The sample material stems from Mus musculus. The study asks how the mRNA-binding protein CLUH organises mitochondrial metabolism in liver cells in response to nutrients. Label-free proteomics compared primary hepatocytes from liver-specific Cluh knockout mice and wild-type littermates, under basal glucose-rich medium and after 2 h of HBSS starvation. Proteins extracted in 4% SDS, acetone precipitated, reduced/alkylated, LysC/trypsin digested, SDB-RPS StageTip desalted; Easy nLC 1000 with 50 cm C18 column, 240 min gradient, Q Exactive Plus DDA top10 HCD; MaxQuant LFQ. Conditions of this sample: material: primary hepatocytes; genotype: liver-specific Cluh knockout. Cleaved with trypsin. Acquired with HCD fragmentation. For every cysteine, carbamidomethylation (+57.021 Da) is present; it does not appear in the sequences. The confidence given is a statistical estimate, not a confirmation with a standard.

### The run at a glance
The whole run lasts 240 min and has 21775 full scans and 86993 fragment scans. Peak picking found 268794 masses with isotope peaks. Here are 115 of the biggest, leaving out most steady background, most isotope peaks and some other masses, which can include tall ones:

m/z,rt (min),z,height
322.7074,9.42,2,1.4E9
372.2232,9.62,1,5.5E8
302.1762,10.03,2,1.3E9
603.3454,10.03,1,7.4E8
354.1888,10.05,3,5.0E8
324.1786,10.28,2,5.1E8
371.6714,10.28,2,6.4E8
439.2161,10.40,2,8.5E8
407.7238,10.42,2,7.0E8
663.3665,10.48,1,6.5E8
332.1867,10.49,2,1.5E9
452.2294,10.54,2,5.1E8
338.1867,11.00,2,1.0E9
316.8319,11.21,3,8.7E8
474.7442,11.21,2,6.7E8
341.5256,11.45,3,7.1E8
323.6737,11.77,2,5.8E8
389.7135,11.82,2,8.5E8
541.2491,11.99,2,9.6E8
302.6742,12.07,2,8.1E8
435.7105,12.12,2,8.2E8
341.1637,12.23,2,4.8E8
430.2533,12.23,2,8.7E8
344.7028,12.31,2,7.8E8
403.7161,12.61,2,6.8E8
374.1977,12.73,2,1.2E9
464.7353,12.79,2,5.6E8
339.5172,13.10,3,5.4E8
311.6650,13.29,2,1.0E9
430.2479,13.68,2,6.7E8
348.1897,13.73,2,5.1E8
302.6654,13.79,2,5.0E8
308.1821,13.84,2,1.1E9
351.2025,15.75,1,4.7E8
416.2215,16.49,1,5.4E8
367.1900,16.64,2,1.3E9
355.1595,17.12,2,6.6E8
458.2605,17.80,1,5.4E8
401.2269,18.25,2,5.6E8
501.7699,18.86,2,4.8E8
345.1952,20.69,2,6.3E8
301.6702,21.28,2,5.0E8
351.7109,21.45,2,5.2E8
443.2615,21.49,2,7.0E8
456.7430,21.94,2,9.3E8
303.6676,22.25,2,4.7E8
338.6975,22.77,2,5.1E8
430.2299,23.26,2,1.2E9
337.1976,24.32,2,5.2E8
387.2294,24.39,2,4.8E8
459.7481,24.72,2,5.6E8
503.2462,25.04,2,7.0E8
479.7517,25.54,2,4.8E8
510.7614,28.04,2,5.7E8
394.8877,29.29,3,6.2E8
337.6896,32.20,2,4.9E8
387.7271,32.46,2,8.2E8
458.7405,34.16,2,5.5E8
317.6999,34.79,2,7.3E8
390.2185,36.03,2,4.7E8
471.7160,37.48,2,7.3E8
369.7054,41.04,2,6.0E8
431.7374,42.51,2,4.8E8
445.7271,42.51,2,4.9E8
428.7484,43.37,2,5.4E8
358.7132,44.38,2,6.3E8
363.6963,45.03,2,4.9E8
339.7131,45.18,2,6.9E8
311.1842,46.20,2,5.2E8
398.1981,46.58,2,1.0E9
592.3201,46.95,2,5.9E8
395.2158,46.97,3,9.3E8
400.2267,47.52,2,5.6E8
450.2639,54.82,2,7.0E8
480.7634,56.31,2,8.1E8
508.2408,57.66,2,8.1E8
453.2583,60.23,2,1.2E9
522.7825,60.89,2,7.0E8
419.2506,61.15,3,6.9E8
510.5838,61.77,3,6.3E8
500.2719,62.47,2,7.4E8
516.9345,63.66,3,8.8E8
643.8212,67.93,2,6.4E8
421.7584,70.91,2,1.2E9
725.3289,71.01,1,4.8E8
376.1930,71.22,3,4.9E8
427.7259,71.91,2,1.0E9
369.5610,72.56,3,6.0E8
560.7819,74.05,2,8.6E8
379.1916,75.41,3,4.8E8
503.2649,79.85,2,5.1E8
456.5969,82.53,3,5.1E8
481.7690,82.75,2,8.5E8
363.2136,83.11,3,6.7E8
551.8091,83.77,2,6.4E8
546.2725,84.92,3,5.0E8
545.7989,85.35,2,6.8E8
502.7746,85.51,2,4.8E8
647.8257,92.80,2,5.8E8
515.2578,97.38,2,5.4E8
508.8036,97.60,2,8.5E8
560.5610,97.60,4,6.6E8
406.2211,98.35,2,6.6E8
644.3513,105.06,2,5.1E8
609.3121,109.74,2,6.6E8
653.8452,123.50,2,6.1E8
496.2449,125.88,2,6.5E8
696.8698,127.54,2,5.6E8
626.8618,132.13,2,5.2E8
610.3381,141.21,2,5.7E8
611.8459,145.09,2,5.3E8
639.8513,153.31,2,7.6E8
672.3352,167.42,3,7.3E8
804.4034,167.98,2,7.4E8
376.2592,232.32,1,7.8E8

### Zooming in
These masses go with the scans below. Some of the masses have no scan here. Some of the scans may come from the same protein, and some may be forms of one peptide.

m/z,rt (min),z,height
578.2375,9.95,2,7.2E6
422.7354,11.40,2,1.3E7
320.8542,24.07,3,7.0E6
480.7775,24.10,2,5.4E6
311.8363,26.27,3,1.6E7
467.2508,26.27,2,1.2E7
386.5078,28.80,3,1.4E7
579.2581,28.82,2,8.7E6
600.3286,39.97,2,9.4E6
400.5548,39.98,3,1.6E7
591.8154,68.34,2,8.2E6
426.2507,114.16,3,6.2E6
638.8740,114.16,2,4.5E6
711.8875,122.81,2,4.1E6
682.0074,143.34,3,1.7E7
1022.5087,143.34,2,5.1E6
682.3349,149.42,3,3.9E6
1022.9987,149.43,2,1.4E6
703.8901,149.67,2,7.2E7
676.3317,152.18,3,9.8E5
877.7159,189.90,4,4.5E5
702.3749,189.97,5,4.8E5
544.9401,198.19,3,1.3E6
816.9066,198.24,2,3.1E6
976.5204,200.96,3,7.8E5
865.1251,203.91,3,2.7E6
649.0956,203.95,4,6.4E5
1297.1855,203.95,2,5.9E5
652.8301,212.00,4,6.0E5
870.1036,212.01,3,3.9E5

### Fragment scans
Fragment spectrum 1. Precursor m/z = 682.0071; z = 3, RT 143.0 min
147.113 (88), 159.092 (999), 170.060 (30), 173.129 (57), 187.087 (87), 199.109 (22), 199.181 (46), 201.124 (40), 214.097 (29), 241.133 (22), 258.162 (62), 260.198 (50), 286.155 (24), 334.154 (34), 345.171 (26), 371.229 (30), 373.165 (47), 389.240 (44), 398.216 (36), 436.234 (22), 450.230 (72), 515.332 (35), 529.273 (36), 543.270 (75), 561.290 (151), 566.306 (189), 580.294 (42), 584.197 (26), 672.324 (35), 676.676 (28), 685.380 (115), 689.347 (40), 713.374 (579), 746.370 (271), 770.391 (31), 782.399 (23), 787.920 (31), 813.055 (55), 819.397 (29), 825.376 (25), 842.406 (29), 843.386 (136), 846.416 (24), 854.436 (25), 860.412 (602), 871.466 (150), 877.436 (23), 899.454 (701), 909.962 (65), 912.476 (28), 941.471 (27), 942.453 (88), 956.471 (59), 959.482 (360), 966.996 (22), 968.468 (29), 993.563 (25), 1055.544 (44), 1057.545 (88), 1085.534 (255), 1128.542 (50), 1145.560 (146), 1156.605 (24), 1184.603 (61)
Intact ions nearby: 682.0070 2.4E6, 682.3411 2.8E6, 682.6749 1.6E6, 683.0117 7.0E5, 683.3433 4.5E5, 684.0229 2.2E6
Shortlist:
1. RGPSPAFWWVNGQGDEIK [99%]
Source protein: Acyl-coenzyme A synthetase ACSM1, mitochondrial (Acsm1, Q91VA0)
Explained peaks:
y1: 147.113
imm W: 159.092
WV-CO internal: 258.162
y2: 260.198
WV internal: 286.155
FW internal: 334.154
WW-CO internal: 345.171
y3-H2O: 371.229
WW internal: 373.165
y3: 389.240
b4: 398.216
b8(2+): 450.230
b9(2+): 543.270
y5: 561.290
b6: 566.306
y6-NH3: 672.324
a7: 685.380
y6: 689.347
b7: 713.374
y7: 746.370
y8-H2O: 842.406
y8-NH3: 843.386
y8: 860.412
b8: 899.454
y9-H2O: 941.471
y9-NH3: 942.453
y9: 959.482
a9: 1057.545
b9: 1085.534
y10-NH3: 1128.542
y10: 1145.560
a10: 1156.605
b10: 1184.603

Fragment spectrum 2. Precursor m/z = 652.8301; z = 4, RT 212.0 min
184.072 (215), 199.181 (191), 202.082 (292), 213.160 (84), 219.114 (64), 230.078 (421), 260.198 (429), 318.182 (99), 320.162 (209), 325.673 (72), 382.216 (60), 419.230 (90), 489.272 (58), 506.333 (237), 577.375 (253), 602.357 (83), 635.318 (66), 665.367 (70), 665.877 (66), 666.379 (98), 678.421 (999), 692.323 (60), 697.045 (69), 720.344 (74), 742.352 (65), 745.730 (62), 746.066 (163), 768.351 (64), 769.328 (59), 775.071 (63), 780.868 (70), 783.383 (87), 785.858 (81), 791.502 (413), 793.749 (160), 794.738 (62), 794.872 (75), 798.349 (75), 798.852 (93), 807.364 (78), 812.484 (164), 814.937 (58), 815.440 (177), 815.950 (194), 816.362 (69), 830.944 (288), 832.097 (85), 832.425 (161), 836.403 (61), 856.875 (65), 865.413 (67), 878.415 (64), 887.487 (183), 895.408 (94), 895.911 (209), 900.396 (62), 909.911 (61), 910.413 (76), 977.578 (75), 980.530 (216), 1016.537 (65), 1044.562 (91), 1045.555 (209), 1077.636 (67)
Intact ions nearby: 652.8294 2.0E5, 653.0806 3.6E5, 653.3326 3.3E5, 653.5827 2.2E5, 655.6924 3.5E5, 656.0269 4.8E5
Shortlist:
1. NDGSFGAWLHRDSSTWLTAFVLK [99%]
Source protein: Complement C4-B (C4b, P01029)
Explained peaks:
a2: 202.082
VL internal: 213.160
AF internal: 219.114
b2: 230.078
y2: 260.198
AFV internal: 318.182
TAF internal: 320.162
TAFV internal: 419.230
y4: 506.333
y5: 577.375
y6: 678.421
y19(3+): 745.730
y19(3+)+i: 746.066
y7: 791.502
y21(3+): 793.749
b15-H2O(2+): 807.364
b15(2+): 816.362
y14(2+): 830.944
y22(3+): 832.097
y22(3+)+i: 832.425
y15(2+): 887.487
b16-H2O(2+): 900.396
y8: 977.578
y16(2+): 980.530
y18(2+): 1044.562

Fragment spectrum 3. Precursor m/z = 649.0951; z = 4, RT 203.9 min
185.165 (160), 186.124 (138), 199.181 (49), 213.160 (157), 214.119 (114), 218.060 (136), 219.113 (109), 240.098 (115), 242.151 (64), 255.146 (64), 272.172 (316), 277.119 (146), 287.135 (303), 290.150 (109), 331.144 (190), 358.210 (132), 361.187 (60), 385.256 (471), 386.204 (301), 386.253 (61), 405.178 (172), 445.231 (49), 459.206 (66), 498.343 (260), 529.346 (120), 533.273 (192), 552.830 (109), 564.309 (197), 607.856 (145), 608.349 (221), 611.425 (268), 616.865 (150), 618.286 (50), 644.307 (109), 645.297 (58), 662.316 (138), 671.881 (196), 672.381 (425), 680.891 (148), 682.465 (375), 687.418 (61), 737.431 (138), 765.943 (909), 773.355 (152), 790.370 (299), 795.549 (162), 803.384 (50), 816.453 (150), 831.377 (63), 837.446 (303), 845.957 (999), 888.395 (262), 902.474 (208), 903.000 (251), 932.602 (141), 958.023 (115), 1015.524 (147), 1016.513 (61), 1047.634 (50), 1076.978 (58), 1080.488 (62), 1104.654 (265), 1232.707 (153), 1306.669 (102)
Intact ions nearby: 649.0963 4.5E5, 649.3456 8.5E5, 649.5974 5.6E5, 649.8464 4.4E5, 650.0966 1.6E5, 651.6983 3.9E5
Shortlist:
1. TANVFEQICGLQQGDHLALILPR [99%]
Source protein: Acyl-coenzyme A synthetase ACSM1, mitochondrial (Acsm1, Q91VA0)
Explained peaks:
NV-CO internal: 186.124
NV internal: 214.119
CG internal: 218.060
QI internal: 242.151
y2-NH3: 255.146
y2: 272.172
FE internal: 277.119
b3: 287.135
ICG internal: 331.144
a4: 358.210
NVF internal: 361.187
y3: 385.256
b4: 386.204
FEQ internal: 405.178
QICG internal: 459.206
y4: 498.343
b5: 533.273
y10(2+): 552.830
y15(3+): 564.309
y11-H2O(2+): 607.856
y11-NH3(2+): 608.349
y5: 611.425
y11(2+): 616.865
b6-H2O: 644.307
b6: 662.316
y12-H2O(2+): 671.881
y12-NH3(2+): 672.381
y12(2+): 680.891
y6: 682.465
y13(2+): 737.431
y14(2+): 765.943
b7-NH3: 773.355
b7: 790.370
y7: 795.549
y15-NH3(2+): 837.446
y15(2+): 845.957
y8: 932.602
y17-NH3(2+): 958.023
y9: 1047.634
y10: 1104.654
y11: 1232.707

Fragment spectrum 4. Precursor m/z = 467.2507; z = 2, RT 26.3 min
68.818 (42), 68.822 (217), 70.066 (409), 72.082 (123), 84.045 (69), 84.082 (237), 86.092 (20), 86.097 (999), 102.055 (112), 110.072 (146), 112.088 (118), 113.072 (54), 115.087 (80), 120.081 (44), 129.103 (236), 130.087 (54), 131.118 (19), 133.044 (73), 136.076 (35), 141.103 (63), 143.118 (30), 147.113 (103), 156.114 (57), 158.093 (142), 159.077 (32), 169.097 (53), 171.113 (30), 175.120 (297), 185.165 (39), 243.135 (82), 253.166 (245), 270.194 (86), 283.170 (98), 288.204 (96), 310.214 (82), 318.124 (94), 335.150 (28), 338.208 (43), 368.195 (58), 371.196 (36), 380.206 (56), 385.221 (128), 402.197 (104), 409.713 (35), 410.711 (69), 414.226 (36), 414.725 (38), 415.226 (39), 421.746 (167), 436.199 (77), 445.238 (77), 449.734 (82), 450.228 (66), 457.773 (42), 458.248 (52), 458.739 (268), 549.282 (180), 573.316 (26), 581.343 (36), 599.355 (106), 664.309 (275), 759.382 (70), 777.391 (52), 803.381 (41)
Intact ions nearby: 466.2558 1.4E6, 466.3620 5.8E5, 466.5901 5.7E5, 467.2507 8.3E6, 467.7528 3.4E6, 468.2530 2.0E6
Shortlist:
1. LRDLTCR [99%]
Source protein: Acyl-coenzyme A synthetase ACSM1, mitochondrial (Acsm1, Q91VA0)
Explained peaks:
imm L/I: 86.097
imm R-NH3: 112.088
imm C(cam): 133.044
y1-NH3: 158.093
y1: 175.120
b2-NH3: 253.166
b2: 270.194
y2-NH3: 318.124
y2: 335.150
b3-NH3: 368.195
b6-H2O(2+): 371.196
b3: 385.221
y6-NH3(2+): 402.197
y6(2+): 410.711
y3: 436.199
prec-H2O(2+): 458.248
prec-NH3(2+): 458.739
y4: 549.282
b5-H2O: 581.343
b5: 599.355
y5: 664.309
b6: 759.382
y6-NH3: 803.381

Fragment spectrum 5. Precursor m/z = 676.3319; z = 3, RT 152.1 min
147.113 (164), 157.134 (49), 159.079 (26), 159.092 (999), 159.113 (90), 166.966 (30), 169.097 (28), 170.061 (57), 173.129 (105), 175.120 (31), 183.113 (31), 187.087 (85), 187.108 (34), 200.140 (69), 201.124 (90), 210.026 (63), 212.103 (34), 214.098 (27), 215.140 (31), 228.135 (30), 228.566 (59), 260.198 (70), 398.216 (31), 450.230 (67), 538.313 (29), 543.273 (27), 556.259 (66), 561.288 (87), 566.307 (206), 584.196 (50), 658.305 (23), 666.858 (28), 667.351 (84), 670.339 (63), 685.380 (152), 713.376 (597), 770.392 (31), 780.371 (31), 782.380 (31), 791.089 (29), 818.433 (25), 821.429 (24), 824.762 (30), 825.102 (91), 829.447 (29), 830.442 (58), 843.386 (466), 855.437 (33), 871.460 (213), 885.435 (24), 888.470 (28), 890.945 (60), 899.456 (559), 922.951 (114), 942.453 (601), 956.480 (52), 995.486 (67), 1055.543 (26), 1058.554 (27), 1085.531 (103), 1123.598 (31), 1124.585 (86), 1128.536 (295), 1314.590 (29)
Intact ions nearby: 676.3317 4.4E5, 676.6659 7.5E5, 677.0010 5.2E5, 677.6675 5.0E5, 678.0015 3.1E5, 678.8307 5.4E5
Relative to scan 1, this peptide measures about 17.03 Da lighter. Shared peaks include scan 1's b7, b8, b8(2+), b9, b9(2+), y1, y2 and y5. Moved by the same mass: that scan's y8 to 843.386, y9 to 942.453, y10 to 1128.536.
Shortlist:
1. RGPSPAFWWVN(-nh3)GQGDEIK [60%]
2. RGPSPAFWWVNGQ(-nh3)GDEIK [15%]
3. anything else [25%]
Too few site-determining ions to place the modification firmly.
Source protein: Acyl-coenzyme A synthetase ACSM1, mitochondrial (Acsm1, Q91VA0), if the peptide is right
Explained peaks, taking the likeliest candidate:
y1: 147.113
imm W: 159.092
PA internal: 169.097
y2: 260.198
b4: 398.216
b8(2+): 450.230
a6: 538.313
b9(2+): 543.273
y10-NH3(2+): 556.259
y5: 561.288
b6: 566.307
a7: 685.380
b7: 713.376
y8: 843.386
a8: 871.460
b8: 899.456
y9: 942.453
b9: 1085.531
y10: 1128.536

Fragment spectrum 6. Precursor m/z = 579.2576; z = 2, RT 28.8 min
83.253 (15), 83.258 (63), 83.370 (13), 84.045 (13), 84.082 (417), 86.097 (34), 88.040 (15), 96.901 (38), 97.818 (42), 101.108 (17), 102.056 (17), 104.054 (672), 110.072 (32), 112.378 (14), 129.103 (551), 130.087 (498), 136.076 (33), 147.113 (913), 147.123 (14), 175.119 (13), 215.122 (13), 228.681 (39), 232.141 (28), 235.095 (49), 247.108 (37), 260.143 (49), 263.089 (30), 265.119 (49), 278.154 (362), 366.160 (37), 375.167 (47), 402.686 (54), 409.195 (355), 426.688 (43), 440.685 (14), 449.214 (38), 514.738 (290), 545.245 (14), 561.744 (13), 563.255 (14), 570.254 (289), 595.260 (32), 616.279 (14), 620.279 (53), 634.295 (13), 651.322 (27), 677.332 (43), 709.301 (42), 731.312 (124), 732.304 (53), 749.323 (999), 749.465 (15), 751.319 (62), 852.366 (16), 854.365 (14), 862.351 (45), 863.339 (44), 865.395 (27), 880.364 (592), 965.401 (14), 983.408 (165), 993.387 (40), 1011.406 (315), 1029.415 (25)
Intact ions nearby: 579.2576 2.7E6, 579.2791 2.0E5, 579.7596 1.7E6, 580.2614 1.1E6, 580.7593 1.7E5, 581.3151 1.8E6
Shortlist:
1. EYRNADMMK [99%]
Source protein: Complement C4-B (C4b, P01029)
Explained peaks:
imm E-H2O: 84.045
imm K-NH3: 84.082
imm D: 88.040
imm K: 101.108
a1: 102.056
imm M: 104.054
y1-H2O: 129.103
y1-NH3: 130.087
imm Y: 136.076
y1: 147.113
MM-CO internal: 235.095
y2-H2O: 260.143
MM internal: 263.089
a2: 265.119
y2: 278.154
b6-H2O(2+): 366.160
b6(2+): 375.167
y3: 409.195
b7(2+): 440.685
b3: 449.214
y8(2+): 514.738
b4-H2O: 545.245
b4: 563.255
prec-H2O(2+): 570.254
y5: 595.260
b5-H2O: 616.279
b5: 634.295
y6: 709.301
b6-H2O: 731.312
b6-NH3: 732.304
b6: 749.323
a7: 852.366
b7-H2O: 862.351
b7-NH3: 863.339
y7: 865.395
b7: 880.364
a8: 983.408
b8-H2O: 993.387
b8: 1011.406

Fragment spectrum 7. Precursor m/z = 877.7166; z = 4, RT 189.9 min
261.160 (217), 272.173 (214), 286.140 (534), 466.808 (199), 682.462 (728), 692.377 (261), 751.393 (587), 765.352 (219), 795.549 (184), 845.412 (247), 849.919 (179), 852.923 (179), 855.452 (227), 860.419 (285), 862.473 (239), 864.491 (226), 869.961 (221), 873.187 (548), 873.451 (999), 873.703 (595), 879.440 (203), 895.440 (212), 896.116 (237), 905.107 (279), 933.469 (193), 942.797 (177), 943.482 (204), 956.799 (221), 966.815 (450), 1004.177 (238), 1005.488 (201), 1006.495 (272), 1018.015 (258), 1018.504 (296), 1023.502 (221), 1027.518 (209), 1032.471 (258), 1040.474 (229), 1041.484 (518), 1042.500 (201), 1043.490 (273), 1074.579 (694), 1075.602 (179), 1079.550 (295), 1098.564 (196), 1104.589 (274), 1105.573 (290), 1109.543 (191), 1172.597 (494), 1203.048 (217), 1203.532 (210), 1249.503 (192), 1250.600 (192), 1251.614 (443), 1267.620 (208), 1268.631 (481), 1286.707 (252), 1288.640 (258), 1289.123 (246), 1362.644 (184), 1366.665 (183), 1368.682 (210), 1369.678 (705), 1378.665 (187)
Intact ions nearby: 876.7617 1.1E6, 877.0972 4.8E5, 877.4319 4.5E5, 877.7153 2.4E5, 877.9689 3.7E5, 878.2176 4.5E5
Relative to scan 3, the neutral mass is about 914.49 Da heavier. Recurring here: scan 3's y2, y6 and y7.
Shortlist:
1. LRDLTCRTANVFEQICGLQQGDHLALILPR [90%]
Source protein: Acyl-coenzyme A synthetase ACSM1, mitochondrial (Acsm1, Q91VA0)
Explained peaks:
y2: 272.173
y8(2+): 466.808
y6: 682.462
y7: 795.549
b14(2+): 852.923
prec-NH3(4+): 873.451
prec-NH3(4+)+i: 873.703
b23(3+): 905.107
b24(3+): 942.797
b26(3+): 1004.177
b17(2+): 1018.015
b28(3+): 1079.550
y19(2+): 1104.589
b22(2+): 1288.640

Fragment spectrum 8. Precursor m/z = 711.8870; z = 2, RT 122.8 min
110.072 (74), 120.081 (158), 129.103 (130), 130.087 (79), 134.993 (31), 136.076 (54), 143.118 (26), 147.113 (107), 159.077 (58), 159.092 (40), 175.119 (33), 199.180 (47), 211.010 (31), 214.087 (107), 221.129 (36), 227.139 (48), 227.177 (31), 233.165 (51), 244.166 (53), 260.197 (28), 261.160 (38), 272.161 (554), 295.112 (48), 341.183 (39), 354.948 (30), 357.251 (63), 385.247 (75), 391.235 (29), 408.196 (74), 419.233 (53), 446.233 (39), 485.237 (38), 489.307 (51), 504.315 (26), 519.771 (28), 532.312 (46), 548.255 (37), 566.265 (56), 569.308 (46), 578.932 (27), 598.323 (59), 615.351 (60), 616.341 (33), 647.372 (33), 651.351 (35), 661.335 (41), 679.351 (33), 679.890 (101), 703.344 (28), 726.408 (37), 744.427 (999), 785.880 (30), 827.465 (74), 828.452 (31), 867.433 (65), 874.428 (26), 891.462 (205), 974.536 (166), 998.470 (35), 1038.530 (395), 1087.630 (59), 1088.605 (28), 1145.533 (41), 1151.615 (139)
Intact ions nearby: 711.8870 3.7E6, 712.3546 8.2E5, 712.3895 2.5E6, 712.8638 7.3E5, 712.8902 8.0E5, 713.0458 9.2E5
Shortlist:
1. TGIIFM(ox)PGTTQLK [99%]
Source protein: Acyl-coenzyme A synthetase ACSM1, mitochondrial (Acsm1, Q91VA0)
Explained peaks:
imm F: 120.081
y1-H2O: 129.103
y1-NH3: 130.087
y1: 147.113
b2: 159.077
II-CO internal: 199.180
II internal: 227.177
IF-CO internal: 233.165
a3: 244.166
y2: 260.197
IF internal: 261.160
b3: 272.161
FM(ox) internal: 295.112
a4: 357.251
b4: 385.247
IFM(ox) internal: 408.196
y8(2+): 446.233
PGTTQ internal: 485.237
y4: 489.307
a5: 504.315
y9(2+): 519.771
b5: 532.312
PGTTQL internal: 598.323
b6-CH4SO: 615.351
y6: 647.372
a6: 651.351
b6-H2O: 661.335
b6: 679.351
prec-CH4SO(2+): 679.890
y7: 744.427
y8-CH4SO: 827.465
y8-NH3: 874.428
y8: 891.462
y9-CH4SO: 974.536
y9: 1038.530
y10: 1151.615

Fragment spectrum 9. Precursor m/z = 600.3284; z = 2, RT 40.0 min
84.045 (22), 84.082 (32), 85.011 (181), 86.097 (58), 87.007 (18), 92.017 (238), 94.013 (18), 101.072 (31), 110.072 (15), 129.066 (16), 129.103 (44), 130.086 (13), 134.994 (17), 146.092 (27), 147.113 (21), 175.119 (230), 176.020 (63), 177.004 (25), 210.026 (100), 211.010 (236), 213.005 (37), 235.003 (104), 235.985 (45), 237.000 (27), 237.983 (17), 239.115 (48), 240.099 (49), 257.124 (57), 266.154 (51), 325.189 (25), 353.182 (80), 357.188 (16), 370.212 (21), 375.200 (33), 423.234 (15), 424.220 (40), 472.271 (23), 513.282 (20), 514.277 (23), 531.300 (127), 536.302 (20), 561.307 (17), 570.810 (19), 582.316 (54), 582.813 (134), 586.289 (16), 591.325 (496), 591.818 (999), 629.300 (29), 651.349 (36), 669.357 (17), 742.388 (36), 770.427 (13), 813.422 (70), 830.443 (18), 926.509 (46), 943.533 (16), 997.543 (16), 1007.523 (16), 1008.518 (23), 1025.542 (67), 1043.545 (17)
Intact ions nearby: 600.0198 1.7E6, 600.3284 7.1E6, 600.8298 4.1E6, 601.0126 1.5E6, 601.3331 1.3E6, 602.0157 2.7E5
Shortlist:
1. QQIALDRAER [99%]
Source protein: UBX domain-containing protein 4 (Ubxn4, Q8VCH8)
Explained peaks:
imm E-H2O: 84.045
imm L/I: 86.097
a1: 101.072
y1: 175.119
b2-H2O: 239.115
b2-NH3: 240.099
b2: 257.124
b3-NH3: 353.182
y3-H2O: 357.188
b3: 370.212
y3: 375.200
b4-H2O: 423.234
b4-NH3: 424.220
y8(2+): 472.271
b9(2+): 513.282
y4-NH3: 514.277
y4: 531.300
y9(2+): 536.302
prec-H2O(2+): 591.325
prec-NH3(2+): 591.818
y5-NH3: 629.300
b6-H2O: 651.349
b6: 669.357
y6-NH3: 742.388
y7-NH3: 813.422
y7: 830.443
y8-NH3: 926.509
y8: 943.533
a9: 997.543
b9-H2O: 1007.523
b9-NH3: 1008.518
b9: 1025.542

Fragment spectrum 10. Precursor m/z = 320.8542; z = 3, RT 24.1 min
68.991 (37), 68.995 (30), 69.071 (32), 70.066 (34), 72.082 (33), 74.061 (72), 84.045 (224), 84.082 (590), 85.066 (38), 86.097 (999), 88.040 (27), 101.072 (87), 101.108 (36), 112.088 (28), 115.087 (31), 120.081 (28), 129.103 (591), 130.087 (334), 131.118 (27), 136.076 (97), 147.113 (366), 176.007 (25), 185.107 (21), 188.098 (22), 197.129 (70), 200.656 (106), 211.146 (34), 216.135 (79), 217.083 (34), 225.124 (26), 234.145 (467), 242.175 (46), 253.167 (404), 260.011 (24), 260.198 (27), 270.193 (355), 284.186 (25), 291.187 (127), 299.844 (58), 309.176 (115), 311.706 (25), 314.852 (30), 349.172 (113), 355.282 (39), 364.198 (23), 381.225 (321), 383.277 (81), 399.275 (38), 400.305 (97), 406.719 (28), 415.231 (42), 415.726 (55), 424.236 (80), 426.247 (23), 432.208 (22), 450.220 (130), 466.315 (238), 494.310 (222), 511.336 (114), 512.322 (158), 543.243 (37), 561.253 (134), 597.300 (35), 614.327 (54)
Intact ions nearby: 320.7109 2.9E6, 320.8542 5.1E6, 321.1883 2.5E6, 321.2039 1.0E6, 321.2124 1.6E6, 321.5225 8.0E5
Shortlist:
1. LRIQTDSK [99%]
Source protein: Complement C4-B (C4b, P01029) (or a close relative)
Explained peaks:
y1(2+): 74.061
imm Q-NH3: 84.045
imm K-NH3: 84.082
imm L/I: 86.097
imm D: 88.040
imm Q: 101.072
imm K: 101.108
imm R-NH3: 112.088
y1-H2O: 129.103
y1-NH3: 130.087
y1: 147.113
y2-H2O: 216.135
TD internal: 217.083
y2: 234.145
b2-NH3: 253.167
b2: 270.193
prec-H2O(3+): 314.852
y3: 349.172
a3: 355.282
b3: 383.277
y7-H2O(2+): 415.231
y7-NH3(2+): 415.726
y7(2+): 424.236
y4-H2O: 432.208
y4: 450.220
b4-NH3: 494.310
b4: 511.336
y5-NH3: 561.253

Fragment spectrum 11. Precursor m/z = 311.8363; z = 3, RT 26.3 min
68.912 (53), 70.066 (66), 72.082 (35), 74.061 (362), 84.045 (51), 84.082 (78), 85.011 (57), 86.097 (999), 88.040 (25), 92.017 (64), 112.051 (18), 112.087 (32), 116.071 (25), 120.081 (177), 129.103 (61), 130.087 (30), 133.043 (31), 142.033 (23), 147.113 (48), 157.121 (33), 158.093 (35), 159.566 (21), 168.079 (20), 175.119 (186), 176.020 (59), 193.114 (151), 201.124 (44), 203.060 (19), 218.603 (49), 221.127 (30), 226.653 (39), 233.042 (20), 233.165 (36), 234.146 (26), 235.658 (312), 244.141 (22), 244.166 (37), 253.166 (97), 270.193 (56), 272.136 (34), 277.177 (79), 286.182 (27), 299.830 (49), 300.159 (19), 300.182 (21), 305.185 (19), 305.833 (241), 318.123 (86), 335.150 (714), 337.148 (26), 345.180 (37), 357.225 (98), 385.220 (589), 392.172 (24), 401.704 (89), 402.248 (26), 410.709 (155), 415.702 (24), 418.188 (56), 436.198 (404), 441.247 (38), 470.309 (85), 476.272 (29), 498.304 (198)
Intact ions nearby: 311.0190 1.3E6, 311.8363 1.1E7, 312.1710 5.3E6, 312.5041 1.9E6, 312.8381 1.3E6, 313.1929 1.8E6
The same neutral mass as scan 4, in a different charge state and at about the same time. Recurring here: scan 4's b2, b3, y1, y2, y3 and y6(2+).
Shortlist:
1. LRDLTCR [99%]
Source protein: Acyl-coenzyme A synthetase ACSM1, mitochondrial (Acsm1, Q91VA0)
Explained peaks:
imm T: 74.061
imm L/I: 86.097
imm D: 88.040
imm R-NH3: 112.087
imm C(cam): 133.043
y1-NH3: 158.093
y2-NH3(2+): 159.566
y2(2+): 168.079
y1: 175.119
b3(2+): 193.114
y3(2+): 218.603
RD-CO internal: 244.141
b2-NH3: 253.166
b2: 270.193
RD internal: 272.136
b5(2+): 300.182
prec-H2O(3+): 305.833
y2-NH3: 318.123
y2: 335.150
a3: 357.225
b3: 385.220
y6-H2O(2+): 401.704
y6(2+): 410.709
y3-H2O: 418.188
y3: 436.198
a4: 470.309
b4: 498.304

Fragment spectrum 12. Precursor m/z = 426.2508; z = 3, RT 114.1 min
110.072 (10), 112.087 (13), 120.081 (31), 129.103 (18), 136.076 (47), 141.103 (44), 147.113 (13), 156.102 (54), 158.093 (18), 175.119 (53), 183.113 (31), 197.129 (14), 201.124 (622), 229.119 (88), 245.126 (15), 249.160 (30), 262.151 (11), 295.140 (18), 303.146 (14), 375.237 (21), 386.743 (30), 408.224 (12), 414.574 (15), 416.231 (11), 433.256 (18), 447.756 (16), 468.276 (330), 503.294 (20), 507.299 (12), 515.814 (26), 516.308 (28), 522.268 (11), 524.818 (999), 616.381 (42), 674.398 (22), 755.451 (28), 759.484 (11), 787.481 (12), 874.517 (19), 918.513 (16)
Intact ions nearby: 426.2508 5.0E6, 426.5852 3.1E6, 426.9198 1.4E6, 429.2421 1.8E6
Shortlist:
1. DILYRIQISR [99%]
Source protein: Acyl-coenzyme A synthetase ACSM1, mitochondrial (Acsm1, Q91VA0)
Explained peaks:
imm R-NH3: 112.087
imm Y: 136.076
y1-NH3: 158.093
y1: 175.119
a2: 201.124
b2: 229.119
y2-NH3: 245.126
y2: 262.151
y3: 375.237
y6(2+): 386.743
LYR internal: 433.256
y7(2+): 468.276
y4: 503.294
y8-H2O(2+): 515.814
y8-NH3(2+): 516.308
y8(2+): 524.818
y5: 616.381
y6-NH3: 755.451
y7-NH3: 918.513

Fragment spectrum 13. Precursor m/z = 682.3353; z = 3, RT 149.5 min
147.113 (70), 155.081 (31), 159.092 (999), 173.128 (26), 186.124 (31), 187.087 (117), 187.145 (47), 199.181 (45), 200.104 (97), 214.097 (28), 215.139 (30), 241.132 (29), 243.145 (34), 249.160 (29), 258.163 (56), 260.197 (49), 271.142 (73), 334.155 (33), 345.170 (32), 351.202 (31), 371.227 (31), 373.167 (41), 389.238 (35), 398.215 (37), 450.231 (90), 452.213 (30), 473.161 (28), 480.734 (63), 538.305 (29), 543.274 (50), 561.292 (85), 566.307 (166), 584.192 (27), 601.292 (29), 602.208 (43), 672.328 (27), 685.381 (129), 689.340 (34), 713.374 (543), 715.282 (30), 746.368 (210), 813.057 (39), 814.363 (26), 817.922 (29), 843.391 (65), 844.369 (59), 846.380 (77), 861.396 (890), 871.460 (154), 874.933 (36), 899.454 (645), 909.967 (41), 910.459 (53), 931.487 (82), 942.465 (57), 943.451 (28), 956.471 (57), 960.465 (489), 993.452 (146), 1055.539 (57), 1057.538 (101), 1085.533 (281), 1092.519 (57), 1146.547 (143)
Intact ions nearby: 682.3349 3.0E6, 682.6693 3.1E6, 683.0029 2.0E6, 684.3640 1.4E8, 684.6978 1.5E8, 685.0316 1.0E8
Compared with scan 1, the neutral mass is about 0.98 Da heavier. The peaks in common include that scan's b9, b9(2+), y1, y2, y3, y5, y6 and y7. Moved by the same mass: that scan's y8 to 861.396, y9 to 960.465, y10 to 1146.547.
Shortlist:
1. RGPSPAFWWVN(deam)GQGDEIK [99%]
Source protein: Acyl-coenzyme A synthetase ACSM1, mitochondrial (Acsm1, Q91VA0)
Explained peaks:
y1: 147.113
GP internal: 155.081
imm W: 159.092
y2: 260.197
FW internal: 334.155
WW-CO internal: 345.170
y3-H2O: 371.227
WW internal: 373.167
y3: 389.238
b4: 398.215
b8(2+): 450.231
y9(2+): 480.734
b9(2+): 543.274
y5: 561.292
b6: 566.307
y6-NH3: 672.328
a7: 685.381
y6: 689.340
b7: 713.374
y7: 746.368
y8-H2O: 843.391
y8-NH3: 844.369
y8: 861.396
a8: 871.460
b8: 899.454
y9-H2O: 942.465
y9-NH3: 943.451
y9: 960.465
a9: 1057.538
b9: 1085.533
y10: 1146.547

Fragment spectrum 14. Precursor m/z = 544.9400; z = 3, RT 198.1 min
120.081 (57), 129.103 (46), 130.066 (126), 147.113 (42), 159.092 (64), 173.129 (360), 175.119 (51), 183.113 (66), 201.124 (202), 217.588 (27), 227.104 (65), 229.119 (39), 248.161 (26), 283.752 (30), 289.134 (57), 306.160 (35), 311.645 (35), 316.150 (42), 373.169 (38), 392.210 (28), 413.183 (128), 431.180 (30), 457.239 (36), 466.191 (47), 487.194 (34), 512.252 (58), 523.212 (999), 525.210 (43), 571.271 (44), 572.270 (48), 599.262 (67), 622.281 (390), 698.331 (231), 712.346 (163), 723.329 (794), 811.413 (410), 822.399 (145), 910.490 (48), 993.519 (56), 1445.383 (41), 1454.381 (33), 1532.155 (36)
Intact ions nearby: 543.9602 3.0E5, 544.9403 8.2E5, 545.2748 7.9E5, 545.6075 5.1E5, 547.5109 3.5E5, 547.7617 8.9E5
Shortlist:
1. VPEWWLVTVGCMR [99%]
Source protein: Acyl-coenzyme A synthetase ACSM1, mitochondrial (Acsm1, Q91VA0)
Explained peaks:
imm W: 159.092
VT-CO internal: 173.129
y1: 175.119
VT-H2O internal: 183.113
VT internal: 201.124
PE internal: 227.104
y2-NH3: 289.134
y2: 306.160
y5(2+): 311.645
WW internal: 373.169
PEW internal: 413.183
y3: 466.191
b4: 512.252
y4: 523.212
PEWW internal: 599.262
y5: 622.281
b5: 698.331
PEWWL internal: 712.346
y6: 723.329
b6: 811.413
y7: 822.399
b7: 910.490
b8-H2O: 993.519

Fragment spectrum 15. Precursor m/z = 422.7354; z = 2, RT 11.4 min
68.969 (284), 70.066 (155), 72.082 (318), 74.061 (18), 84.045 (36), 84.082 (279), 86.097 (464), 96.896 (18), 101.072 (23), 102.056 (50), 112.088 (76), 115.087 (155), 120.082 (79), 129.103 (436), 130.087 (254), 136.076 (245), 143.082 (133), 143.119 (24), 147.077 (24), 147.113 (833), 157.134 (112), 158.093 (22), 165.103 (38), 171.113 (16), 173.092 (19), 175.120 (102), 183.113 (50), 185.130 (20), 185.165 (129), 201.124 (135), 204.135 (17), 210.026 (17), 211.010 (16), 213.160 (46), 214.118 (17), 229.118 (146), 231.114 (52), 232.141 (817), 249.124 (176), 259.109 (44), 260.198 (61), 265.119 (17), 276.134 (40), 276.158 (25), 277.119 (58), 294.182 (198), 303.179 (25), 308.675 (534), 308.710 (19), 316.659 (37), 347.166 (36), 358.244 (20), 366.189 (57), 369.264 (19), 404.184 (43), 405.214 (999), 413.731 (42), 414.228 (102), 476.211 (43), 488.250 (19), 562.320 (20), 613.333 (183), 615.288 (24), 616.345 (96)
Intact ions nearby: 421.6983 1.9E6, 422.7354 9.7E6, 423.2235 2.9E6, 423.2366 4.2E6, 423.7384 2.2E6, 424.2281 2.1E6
Shortlist:
1. VLREDGR [95%]
Source protein: Complement C4-B (C4b, P01029) (or a close relative)
Explained peaks:
imm V: 72.082
imm E-H2O: 84.045
imm L/I: 86.097
imm E: 102.056
imm R-NH3: 112.088
y1-NH3: 158.093
y1: 175.120
a2: 185.165
b2: 213.160
y2: 232.141
y5(2+): 316.659
y3: 347.166
b3: 369.264
prec-H2O(2+): 413.731
y4: 476.211
b5: 613.333
y5-NH3: 615.288

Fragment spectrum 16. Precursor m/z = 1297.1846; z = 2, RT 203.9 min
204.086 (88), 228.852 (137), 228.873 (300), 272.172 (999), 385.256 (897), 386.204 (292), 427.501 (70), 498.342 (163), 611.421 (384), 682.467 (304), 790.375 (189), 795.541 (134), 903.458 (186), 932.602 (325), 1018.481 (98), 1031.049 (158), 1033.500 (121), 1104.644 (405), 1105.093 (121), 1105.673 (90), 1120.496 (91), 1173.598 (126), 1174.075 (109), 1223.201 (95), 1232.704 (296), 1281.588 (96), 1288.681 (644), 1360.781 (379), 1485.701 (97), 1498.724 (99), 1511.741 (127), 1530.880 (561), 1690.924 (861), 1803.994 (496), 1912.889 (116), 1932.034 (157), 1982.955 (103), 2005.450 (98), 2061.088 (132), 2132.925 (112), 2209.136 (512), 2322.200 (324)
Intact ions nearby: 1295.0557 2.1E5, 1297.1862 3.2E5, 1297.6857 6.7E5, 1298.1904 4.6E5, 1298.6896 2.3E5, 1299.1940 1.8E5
The same neutral mass as scan 3, at another charge and at about the same time. Shared peaks include that scan's y3, y4, y5, y6, y7, y8, y10 and y11.
Shortlist:
1. TANVFEQICGLQQGDHLALILPR [99%]
Source protein: Acyl-coenzyme A synthetase ACSM1, mitochondrial (Acsm1, Q91VA0)
Explained peaks:
y2: 272.172
y3: 385.256
b4: 386.204
y4: 498.342
y5: 611.421
y6: 682.467
b7: 790.375
y7: 795.541
b8: 903.458
y8: 932.602
y18(2+): 1031.049
y10: 1104.644
b10: 1120.496
y11: 1232.704
prec-NH3(2+): 1288.681
y12: 1360.781
y14: 1530.880
y15: 1690.924
y16: 1803.994
y17: 1932.034
b18: 1982.955
y18: 2061.088
b20: 2209.136
b21: 2322.200

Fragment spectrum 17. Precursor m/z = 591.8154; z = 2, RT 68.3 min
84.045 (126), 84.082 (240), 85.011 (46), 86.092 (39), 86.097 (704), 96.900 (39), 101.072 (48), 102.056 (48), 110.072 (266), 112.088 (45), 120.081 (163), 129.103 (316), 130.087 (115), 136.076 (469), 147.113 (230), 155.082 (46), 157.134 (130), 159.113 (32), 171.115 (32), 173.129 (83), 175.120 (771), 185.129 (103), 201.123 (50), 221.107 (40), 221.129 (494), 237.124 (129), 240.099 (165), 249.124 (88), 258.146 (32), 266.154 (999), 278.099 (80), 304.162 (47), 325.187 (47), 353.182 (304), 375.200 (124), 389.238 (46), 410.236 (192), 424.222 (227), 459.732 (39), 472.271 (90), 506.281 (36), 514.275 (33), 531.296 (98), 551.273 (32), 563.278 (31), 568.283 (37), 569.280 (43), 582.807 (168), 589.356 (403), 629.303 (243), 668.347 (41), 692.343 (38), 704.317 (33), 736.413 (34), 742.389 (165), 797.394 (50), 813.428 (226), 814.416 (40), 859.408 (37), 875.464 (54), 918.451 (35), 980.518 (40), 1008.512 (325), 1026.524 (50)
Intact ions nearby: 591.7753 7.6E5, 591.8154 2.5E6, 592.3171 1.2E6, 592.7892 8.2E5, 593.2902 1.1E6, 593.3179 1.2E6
Against scan 9, this peptide measures about 17.03 Da lighter. The peaks in common include that scan's y1, y3, y4 and y8(2+). Moved by the same mass: that scan's b2 to 240.099, b3 to 353.182, b9 to 1008.512.
Shortlist:
1. (pyro)-QQIALDRAER [99%]
Source protein: UBX domain-containing protein 4 (Ubxn4, Q8VCH8)
Explained peaks:
a1: 84.045
imm L/I: 86.097
imm Q: 101.072
imm E: 102.056
imm R-NH3: 112.088
IA-CO internal: 157.134
y1: 175.120
IA internal: 185.129
b2: 240.099
y2: 304.162
a3: 325.187
b3: 353.182
y3: 375.200
b4: 424.222
y8(2+): 472.271
y4-NH3: 514.275
y4: 531.296
prec-H2O(2+): 582.807
y5-NH3: 629.303
y6-NH3: 742.389
y7-NH3: 813.428
a9: 980.518
b9: 1008.512

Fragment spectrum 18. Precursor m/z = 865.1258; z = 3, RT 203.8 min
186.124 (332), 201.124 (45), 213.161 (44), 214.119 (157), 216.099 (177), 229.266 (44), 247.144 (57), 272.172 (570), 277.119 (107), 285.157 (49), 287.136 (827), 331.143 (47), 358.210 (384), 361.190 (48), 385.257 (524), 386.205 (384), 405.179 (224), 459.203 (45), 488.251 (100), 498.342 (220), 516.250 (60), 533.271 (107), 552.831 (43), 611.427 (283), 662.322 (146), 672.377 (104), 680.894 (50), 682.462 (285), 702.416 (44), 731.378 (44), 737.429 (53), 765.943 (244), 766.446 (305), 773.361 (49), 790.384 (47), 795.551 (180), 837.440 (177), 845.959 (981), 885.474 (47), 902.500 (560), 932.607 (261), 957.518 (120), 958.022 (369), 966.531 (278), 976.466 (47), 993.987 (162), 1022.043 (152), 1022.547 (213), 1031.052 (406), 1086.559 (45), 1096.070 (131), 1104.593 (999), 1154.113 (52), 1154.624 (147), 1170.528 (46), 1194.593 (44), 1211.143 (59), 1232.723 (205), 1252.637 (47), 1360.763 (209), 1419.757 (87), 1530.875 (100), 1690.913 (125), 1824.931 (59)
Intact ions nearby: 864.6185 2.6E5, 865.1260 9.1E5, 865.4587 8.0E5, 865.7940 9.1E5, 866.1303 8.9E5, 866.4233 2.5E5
Same neutral mass as scan 16, at another charge and at about the same time. Shared peaks include scan 16's y6, y7, y8, y11, y12, y14, y15 and y18(2+).
Shortlist:
1. TANVFEQICGLQQGDHLALILPR [99%]
Source protein: Acyl-coenzyme A synthetase ACSM1, mitochondrial (Acsm1, Q91VA0)
Explained peaks:
NV-CO internal: 186.124
NV internal: 214.119
VF internal: 247.144
y2: 272.172
FE internal: 277.119
ANV internal: 285.157
b3: 287.136
ICG internal: 331.143
a4: 358.210
NVF internal: 361.190
y3: 385.257
b4: 386.205
FEQ internal: 405.179
QICG internal: 459.203
y4: 498.342
b5-NH3: 516.250
b5: 533.271
y10(2+): 552.831
y5: 611.427
b6: 662.322
y12-NH3(2+): 672.377
y12(2+): 680.894
y6: 682.462
y13(2+): 737.429
y14(2+): 765.943
y14(2+)+i: 766.446
b7: 790.384
y7: 795.551
y15-NH3(2+): 837.440
y15(2+): 845.959
y16(2+): 902.500
y8: 932.607
y17-H2O(2+): 957.518
y17-NH3(2+): 958.022
y17(2+): 966.531
y18-H2O(2+): 1022.043
y18-NH3(2+): 1022.547
y18(2+): 1031.052
y19(2+): 1104.593
y20(2+): 1154.113
y21(2+): 1211.143
y11: 1232.723
y12: 1360.763
y14: 1530.875
y15: 1690.913

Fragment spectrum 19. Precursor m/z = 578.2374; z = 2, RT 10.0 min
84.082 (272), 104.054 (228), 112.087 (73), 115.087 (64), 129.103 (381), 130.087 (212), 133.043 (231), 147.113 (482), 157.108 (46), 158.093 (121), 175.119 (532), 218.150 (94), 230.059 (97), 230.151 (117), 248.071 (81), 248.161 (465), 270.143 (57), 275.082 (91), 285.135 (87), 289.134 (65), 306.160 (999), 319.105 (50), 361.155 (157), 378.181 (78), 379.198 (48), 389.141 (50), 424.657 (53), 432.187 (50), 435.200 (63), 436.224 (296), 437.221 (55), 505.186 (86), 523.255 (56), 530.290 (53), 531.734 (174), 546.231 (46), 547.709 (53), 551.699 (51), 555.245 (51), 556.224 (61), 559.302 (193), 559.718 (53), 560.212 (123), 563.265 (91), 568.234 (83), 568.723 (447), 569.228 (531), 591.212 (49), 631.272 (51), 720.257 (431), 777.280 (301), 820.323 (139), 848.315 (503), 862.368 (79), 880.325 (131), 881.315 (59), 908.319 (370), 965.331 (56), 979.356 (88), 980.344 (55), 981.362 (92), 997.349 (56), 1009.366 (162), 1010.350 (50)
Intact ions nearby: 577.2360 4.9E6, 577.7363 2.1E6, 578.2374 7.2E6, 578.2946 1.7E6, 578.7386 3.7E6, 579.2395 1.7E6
Shortlist:
1. RCCQDGMTK [99%]
Source protein: Complement C4-B (C4b, P01029) (or a close relative)
Explained peaks:
imm K-NH3: 84.082
imm M: 104.054
imm R-NH3: 112.087
y1-H2O: 129.103
y1-NH3: 130.087
imm C(cam): 133.043
y1: 147.113
y2-H2O: 230.151
y2: 248.161
y3: 379.198
b6(2+): 389.141
y4: 436.224
b8(2+): 505.186
b5: 720.257
b6: 777.280
a7: 880.325
b7: 908.319
y8-H2O: 981.362
b8: 1009.366

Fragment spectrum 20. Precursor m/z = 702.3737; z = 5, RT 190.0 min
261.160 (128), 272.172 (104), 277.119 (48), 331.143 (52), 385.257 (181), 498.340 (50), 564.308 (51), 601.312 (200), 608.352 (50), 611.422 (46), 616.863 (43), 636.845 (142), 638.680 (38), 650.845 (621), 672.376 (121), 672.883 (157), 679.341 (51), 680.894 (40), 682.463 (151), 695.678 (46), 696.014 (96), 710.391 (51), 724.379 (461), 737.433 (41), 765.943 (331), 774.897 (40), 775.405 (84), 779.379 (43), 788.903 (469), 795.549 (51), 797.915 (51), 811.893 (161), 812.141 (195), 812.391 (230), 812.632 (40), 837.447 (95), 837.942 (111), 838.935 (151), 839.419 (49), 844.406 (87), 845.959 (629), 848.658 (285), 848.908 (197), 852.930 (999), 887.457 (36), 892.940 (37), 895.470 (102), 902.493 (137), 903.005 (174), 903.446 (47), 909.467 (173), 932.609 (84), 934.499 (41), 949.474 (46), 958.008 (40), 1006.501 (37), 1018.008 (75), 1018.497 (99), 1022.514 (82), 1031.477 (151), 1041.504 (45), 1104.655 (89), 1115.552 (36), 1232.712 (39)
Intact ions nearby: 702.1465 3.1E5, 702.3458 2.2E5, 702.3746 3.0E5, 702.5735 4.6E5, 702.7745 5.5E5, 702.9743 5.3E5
The same neutral mass as scan 7, in a different charge state and at about the same time. Shared peaks include scan 7's b14(2+), b17(2+), y2, y6 and y7.
Shortlist:
1. LRDLTCRTANVFEQICGLQQGDHLALILPR [99%]
Source protein: Acyl-coenzyme A synthetase ACSM1, mitochondrial (Acsm1, Q91VA0)
Explained peaks:
y2: 272.172
FE internal: 277.119
ICG internal: 331.143
y3: 385.257
y4: 498.340
y15(3+): 564.308
b10(2+): 601.312
y11-NH3(2+): 608.352
y5: 611.422
y11(2+): 616.863
b11(2+): 650.845
y12-NH3(2+): 672.376
y12-NH3(2+)+i: 672.883
y12(2+): 680.894
y6: 682.463
b12(2+): 724.379
y13(2+): 737.433
y14(2+): 765.943
b13(2+): 788.903
y7: 795.549
y15-NH3(2+): 837.447
y15-NH3(2+)+i: 837.942
y15(2+): 845.959
b14(2+): 852.930
y16(2+): 902.493
b15(2+): 909.467
y8: 932.609
y17-NH3(2+): 958.008
b17(2+): 1018.008
y10: 1104.655
y11: 1232.712

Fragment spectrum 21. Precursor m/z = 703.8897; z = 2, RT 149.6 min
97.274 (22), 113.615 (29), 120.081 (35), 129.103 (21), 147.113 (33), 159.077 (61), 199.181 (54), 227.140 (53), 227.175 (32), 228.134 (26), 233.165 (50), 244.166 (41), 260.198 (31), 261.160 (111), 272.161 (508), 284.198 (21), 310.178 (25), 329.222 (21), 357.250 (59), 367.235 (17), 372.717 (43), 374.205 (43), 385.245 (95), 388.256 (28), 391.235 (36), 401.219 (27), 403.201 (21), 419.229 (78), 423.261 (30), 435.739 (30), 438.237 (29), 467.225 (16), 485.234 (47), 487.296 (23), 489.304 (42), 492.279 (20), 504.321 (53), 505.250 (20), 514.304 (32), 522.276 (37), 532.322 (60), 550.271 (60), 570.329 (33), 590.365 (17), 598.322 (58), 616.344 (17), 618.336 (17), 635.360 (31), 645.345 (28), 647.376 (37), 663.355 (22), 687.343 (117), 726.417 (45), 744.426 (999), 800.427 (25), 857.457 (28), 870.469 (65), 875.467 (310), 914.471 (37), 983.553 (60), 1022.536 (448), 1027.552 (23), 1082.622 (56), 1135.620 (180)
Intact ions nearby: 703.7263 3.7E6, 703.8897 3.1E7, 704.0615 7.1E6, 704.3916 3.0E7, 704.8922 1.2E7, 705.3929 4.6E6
Against scan 8, the neutral mass is about 15.99 Da lighter. Recurring here: scan 8's b2, b3, b4, y1, y2, y4, y6 and y7. Shifted by that mass, divided by the ion's charge: scan 8's b6 to 663.355, y8 to 875.467, y8(2+) to 438.237, y9 to 1022.536, y10 to 1135.620.
Shortlist:
1. TGIIFMPGTTQLK [99%]
Source protein: Acyl-coenzyme A synthetase ACSM1, mitochondrial (Acsm1, Q91VA0)
Explained peaks:
imm F: 120.081
y1-H2O: 129.103
y1: 147.113
b2: 159.077
IF-CO internal: 233.165
a3: 244.166
y2: 260.198
IF internal: 261.160
b3: 272.161
GII internal: 284.198
a4: 357.250
b4-H2O: 367.235
y7(2+): 372.717
b4: 385.245
y3: 388.256
y8(2+): 438.237
PGTTQ internal: 485.234
y4: 489.304
b5-H2O: 514.304
PGTTQL internal: 598.322
y11-NH3(2+): 616.344
a6: 635.360
b6-H2O: 645.345
y6: 647.376
b6: 663.355
y7-H2O: 726.417
y7: 744.426
y8-H2O: 857.457
y8: 875.467
y9: 1022.536
y10: 1135.620
Probably co-isolated: LIRDGSIDLVINLPNNNTK (3+), giving b2 227.175, y6 687.343, y7 800.427, b8 870.469, y8 914.471, b9 983.553, y9 1027.552, b10 1082.622

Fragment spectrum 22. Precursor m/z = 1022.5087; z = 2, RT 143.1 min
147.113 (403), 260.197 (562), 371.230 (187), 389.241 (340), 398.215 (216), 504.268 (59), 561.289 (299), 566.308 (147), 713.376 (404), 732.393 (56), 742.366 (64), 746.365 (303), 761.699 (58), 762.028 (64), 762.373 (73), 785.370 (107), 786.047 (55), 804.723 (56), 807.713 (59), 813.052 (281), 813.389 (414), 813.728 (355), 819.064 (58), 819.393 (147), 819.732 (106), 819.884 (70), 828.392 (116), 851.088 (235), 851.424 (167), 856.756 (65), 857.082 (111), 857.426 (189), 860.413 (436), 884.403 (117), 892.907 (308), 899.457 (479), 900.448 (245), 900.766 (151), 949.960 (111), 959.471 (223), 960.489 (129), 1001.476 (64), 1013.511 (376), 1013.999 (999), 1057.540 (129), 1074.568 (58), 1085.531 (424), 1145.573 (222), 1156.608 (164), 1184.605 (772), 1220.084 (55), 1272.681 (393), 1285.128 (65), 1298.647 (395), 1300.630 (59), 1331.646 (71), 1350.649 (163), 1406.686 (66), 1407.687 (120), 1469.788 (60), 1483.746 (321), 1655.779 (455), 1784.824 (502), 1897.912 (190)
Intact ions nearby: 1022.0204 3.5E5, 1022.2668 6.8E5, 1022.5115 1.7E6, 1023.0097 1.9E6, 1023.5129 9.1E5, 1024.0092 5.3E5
The same neutral mass as scan 1, at another charge and at about the same time. The peaks in common include that scan's y1, y2, y3, y5, y7, y8, y9 and y10.
Shortlist:
1. RGPSPAFWWVNGQGDEIK [99%]
Source protein: Acyl-coenzyme A synthetase ACSM1, mitochondrial (Acsm1, Q91VA0)
Explained peaks:
y1: 147.113
y2: 260.197
y3-H2O: 371.230
y3: 389.241
b4: 398.215
y4: 504.268
y5: 561.289
b6: 566.308
b7: 713.376
b13(2+): 742.366
y7: 746.365
b14-NH3(2+): 762.373
b15-H2O(2+): 819.393
b15-NH3(2+): 819.884
b15(2+): 828.392
y8: 860.413
b16-NH3(2+): 884.403
b16(2+): 892.907
b8: 899.457
y9: 959.471
prec-H2O(2+): 1013.511
prec-NH3(2+): 1013.999
a9: 1057.540
b9: 1085.531
y10: 1145.573
a10: 1156.608
b10: 1184.605
b11: 1298.647
y11: 1331.646
b13: 1483.746
b15: 1655.779
b16: 1784.824
b17: 1897.912

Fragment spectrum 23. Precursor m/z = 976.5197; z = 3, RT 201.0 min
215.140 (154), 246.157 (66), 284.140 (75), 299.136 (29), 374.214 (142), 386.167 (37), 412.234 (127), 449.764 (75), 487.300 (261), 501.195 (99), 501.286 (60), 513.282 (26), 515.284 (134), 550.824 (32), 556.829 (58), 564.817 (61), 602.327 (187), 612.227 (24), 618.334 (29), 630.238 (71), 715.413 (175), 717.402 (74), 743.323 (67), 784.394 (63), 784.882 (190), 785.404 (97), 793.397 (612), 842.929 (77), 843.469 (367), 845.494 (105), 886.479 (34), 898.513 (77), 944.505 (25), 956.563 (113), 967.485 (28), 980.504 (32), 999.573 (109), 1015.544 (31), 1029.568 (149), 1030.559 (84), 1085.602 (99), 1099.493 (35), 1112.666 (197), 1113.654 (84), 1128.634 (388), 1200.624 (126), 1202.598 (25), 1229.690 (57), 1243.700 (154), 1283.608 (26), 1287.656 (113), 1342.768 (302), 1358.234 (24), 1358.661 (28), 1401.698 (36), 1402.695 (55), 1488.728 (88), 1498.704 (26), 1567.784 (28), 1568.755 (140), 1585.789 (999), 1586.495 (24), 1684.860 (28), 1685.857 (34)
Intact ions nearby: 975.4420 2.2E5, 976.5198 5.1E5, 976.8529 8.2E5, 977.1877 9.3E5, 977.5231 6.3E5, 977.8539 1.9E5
Shortlist:
1. ITPWKPYILMVPSNSDEIQLDIQAR [99%]
Source protein: Complement C4-B (C4b, P01029) (or a close relative)
Explained peaks:
b2: 215.140
y2: 246.157
PW internal: 284.140
PSN internal: 299.136
y3: 374.214
PSNS internal: 386.167
PWK internal: 412.234
y4: 487.300
PSNSD internal: 501.195
TPWK internal: 513.282
b9(2+): 556.829
y5: 602.327
PYILM internal: 618.334
PSNSDE internal: 630.238
y6: 715.413
PYILMV internal: 717.402
y14-H2O(2+): 784.394
y14-NH3(2+): 784.882
y14(2+): 793.397
y15(2+): 842.929
y7: 843.469
b7: 886.479
y8: 956.563
b8: 999.573
y9: 1085.602
b9: 1112.666
y10: 1200.624
b10: 1243.700
y11: 1287.656
b11: 1342.768
y12: 1401.698
y12+i: 1402.695
y13: 1488.728
y14-H2O: 1567.784
y14-NH3: 1568.755
y14: 1585.789
y15: 1684.860
y15+i: 1685.857

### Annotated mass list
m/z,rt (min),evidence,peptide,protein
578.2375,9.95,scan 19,RCCQDGMTK,C4b (or a close relative)
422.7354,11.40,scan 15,VLREDGR,C4b (or a close relative)
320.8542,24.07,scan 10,LRIQTDSK,C4b (or a close relative)
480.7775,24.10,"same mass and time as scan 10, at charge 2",LRIQTDSK,C4b (or a close relative)
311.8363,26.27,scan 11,LRDLTCR,Acsm1
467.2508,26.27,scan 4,LRDLTCR,Acsm1
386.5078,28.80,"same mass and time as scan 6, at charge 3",EYRNADMMK,C4b
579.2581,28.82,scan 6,EYRNADMMK,C4b
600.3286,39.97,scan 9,QQIALDRAER,Ubxn4
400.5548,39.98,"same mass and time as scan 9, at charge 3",QQIALDRAER,Ubxn4
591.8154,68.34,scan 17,(pyro)-QQIALDRAER,Ubxn4
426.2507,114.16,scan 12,DILYRIQISR,Acsm1
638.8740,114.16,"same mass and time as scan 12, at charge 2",DILYRIQISR,Acsm1
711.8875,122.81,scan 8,TGIIFM(ox)PGTTQLK,Acsm1
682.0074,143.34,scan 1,RGPSPAFWWVNGQGDEIK,Acsm1
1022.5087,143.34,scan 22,RGPSPAFWWVNGQGDEIK,Acsm1
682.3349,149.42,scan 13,RGPSPAFWWVN(deam)GQGDEIK,Acsm1
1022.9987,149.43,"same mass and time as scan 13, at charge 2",RGPSPAFWWVN(deam)GQGDEIK,Acsm1
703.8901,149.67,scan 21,TGIIFMPGTTQLK,Acsm1
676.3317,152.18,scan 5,RGPSPAFWWVN(-nh3)GQGDEIK (uncertain),"Acsm1, if the peptide is right"
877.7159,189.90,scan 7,LRDLTCRTANVFEQICGLQQGDHLALILPR,Acsm1
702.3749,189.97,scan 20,LRDLTCRTANVFEQICGLQQGDHLALILPR,Acsm1
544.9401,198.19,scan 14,VPEWWLVTVGCMR,Acsm1
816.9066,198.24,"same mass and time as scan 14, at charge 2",VPEWWLVTVGCMR,Acsm1
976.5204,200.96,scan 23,ITPWKPYILMVPSNSDEIQLDIQAR,C4b (or a close relative)
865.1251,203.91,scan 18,TANVFEQICGLQQGDHLALILPR,Acsm1
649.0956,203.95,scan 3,TANVFEQICGLQQGDHLALILPR,Acsm1
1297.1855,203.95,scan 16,TANVFEQICGLQQGDHLALILPR,Acsm1
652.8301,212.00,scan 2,NDGSFGAWLHRDSSTWLTAFVLK,C4b
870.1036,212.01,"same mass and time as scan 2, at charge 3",NDGSFGAWLHRDSSTWLTAFVLK,C4b

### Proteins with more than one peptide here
- Scans 1, 3, 4, 7, 8, 11, 12, 13, 14, 16, 18, 20, 21 and 22: 7 peptides of Acyl-coenzyme A synthetase ACSM1, mitochondrial (Acsm1, Q91VA0). These scans cover residues 64-81, 87-142 and 145-154 of its 573 residues. Scan 5 may belong here too.
- Scans 2, 6, 10, 15, 19 and 23: 6 peptides of Complement C4-B (C4b, P01029). These scans cover residues 243-267, 578-594, 699-707, 1058-1080 and 1625-1631 of its 1738 residues. 4 of the peptides could also come from a close relative.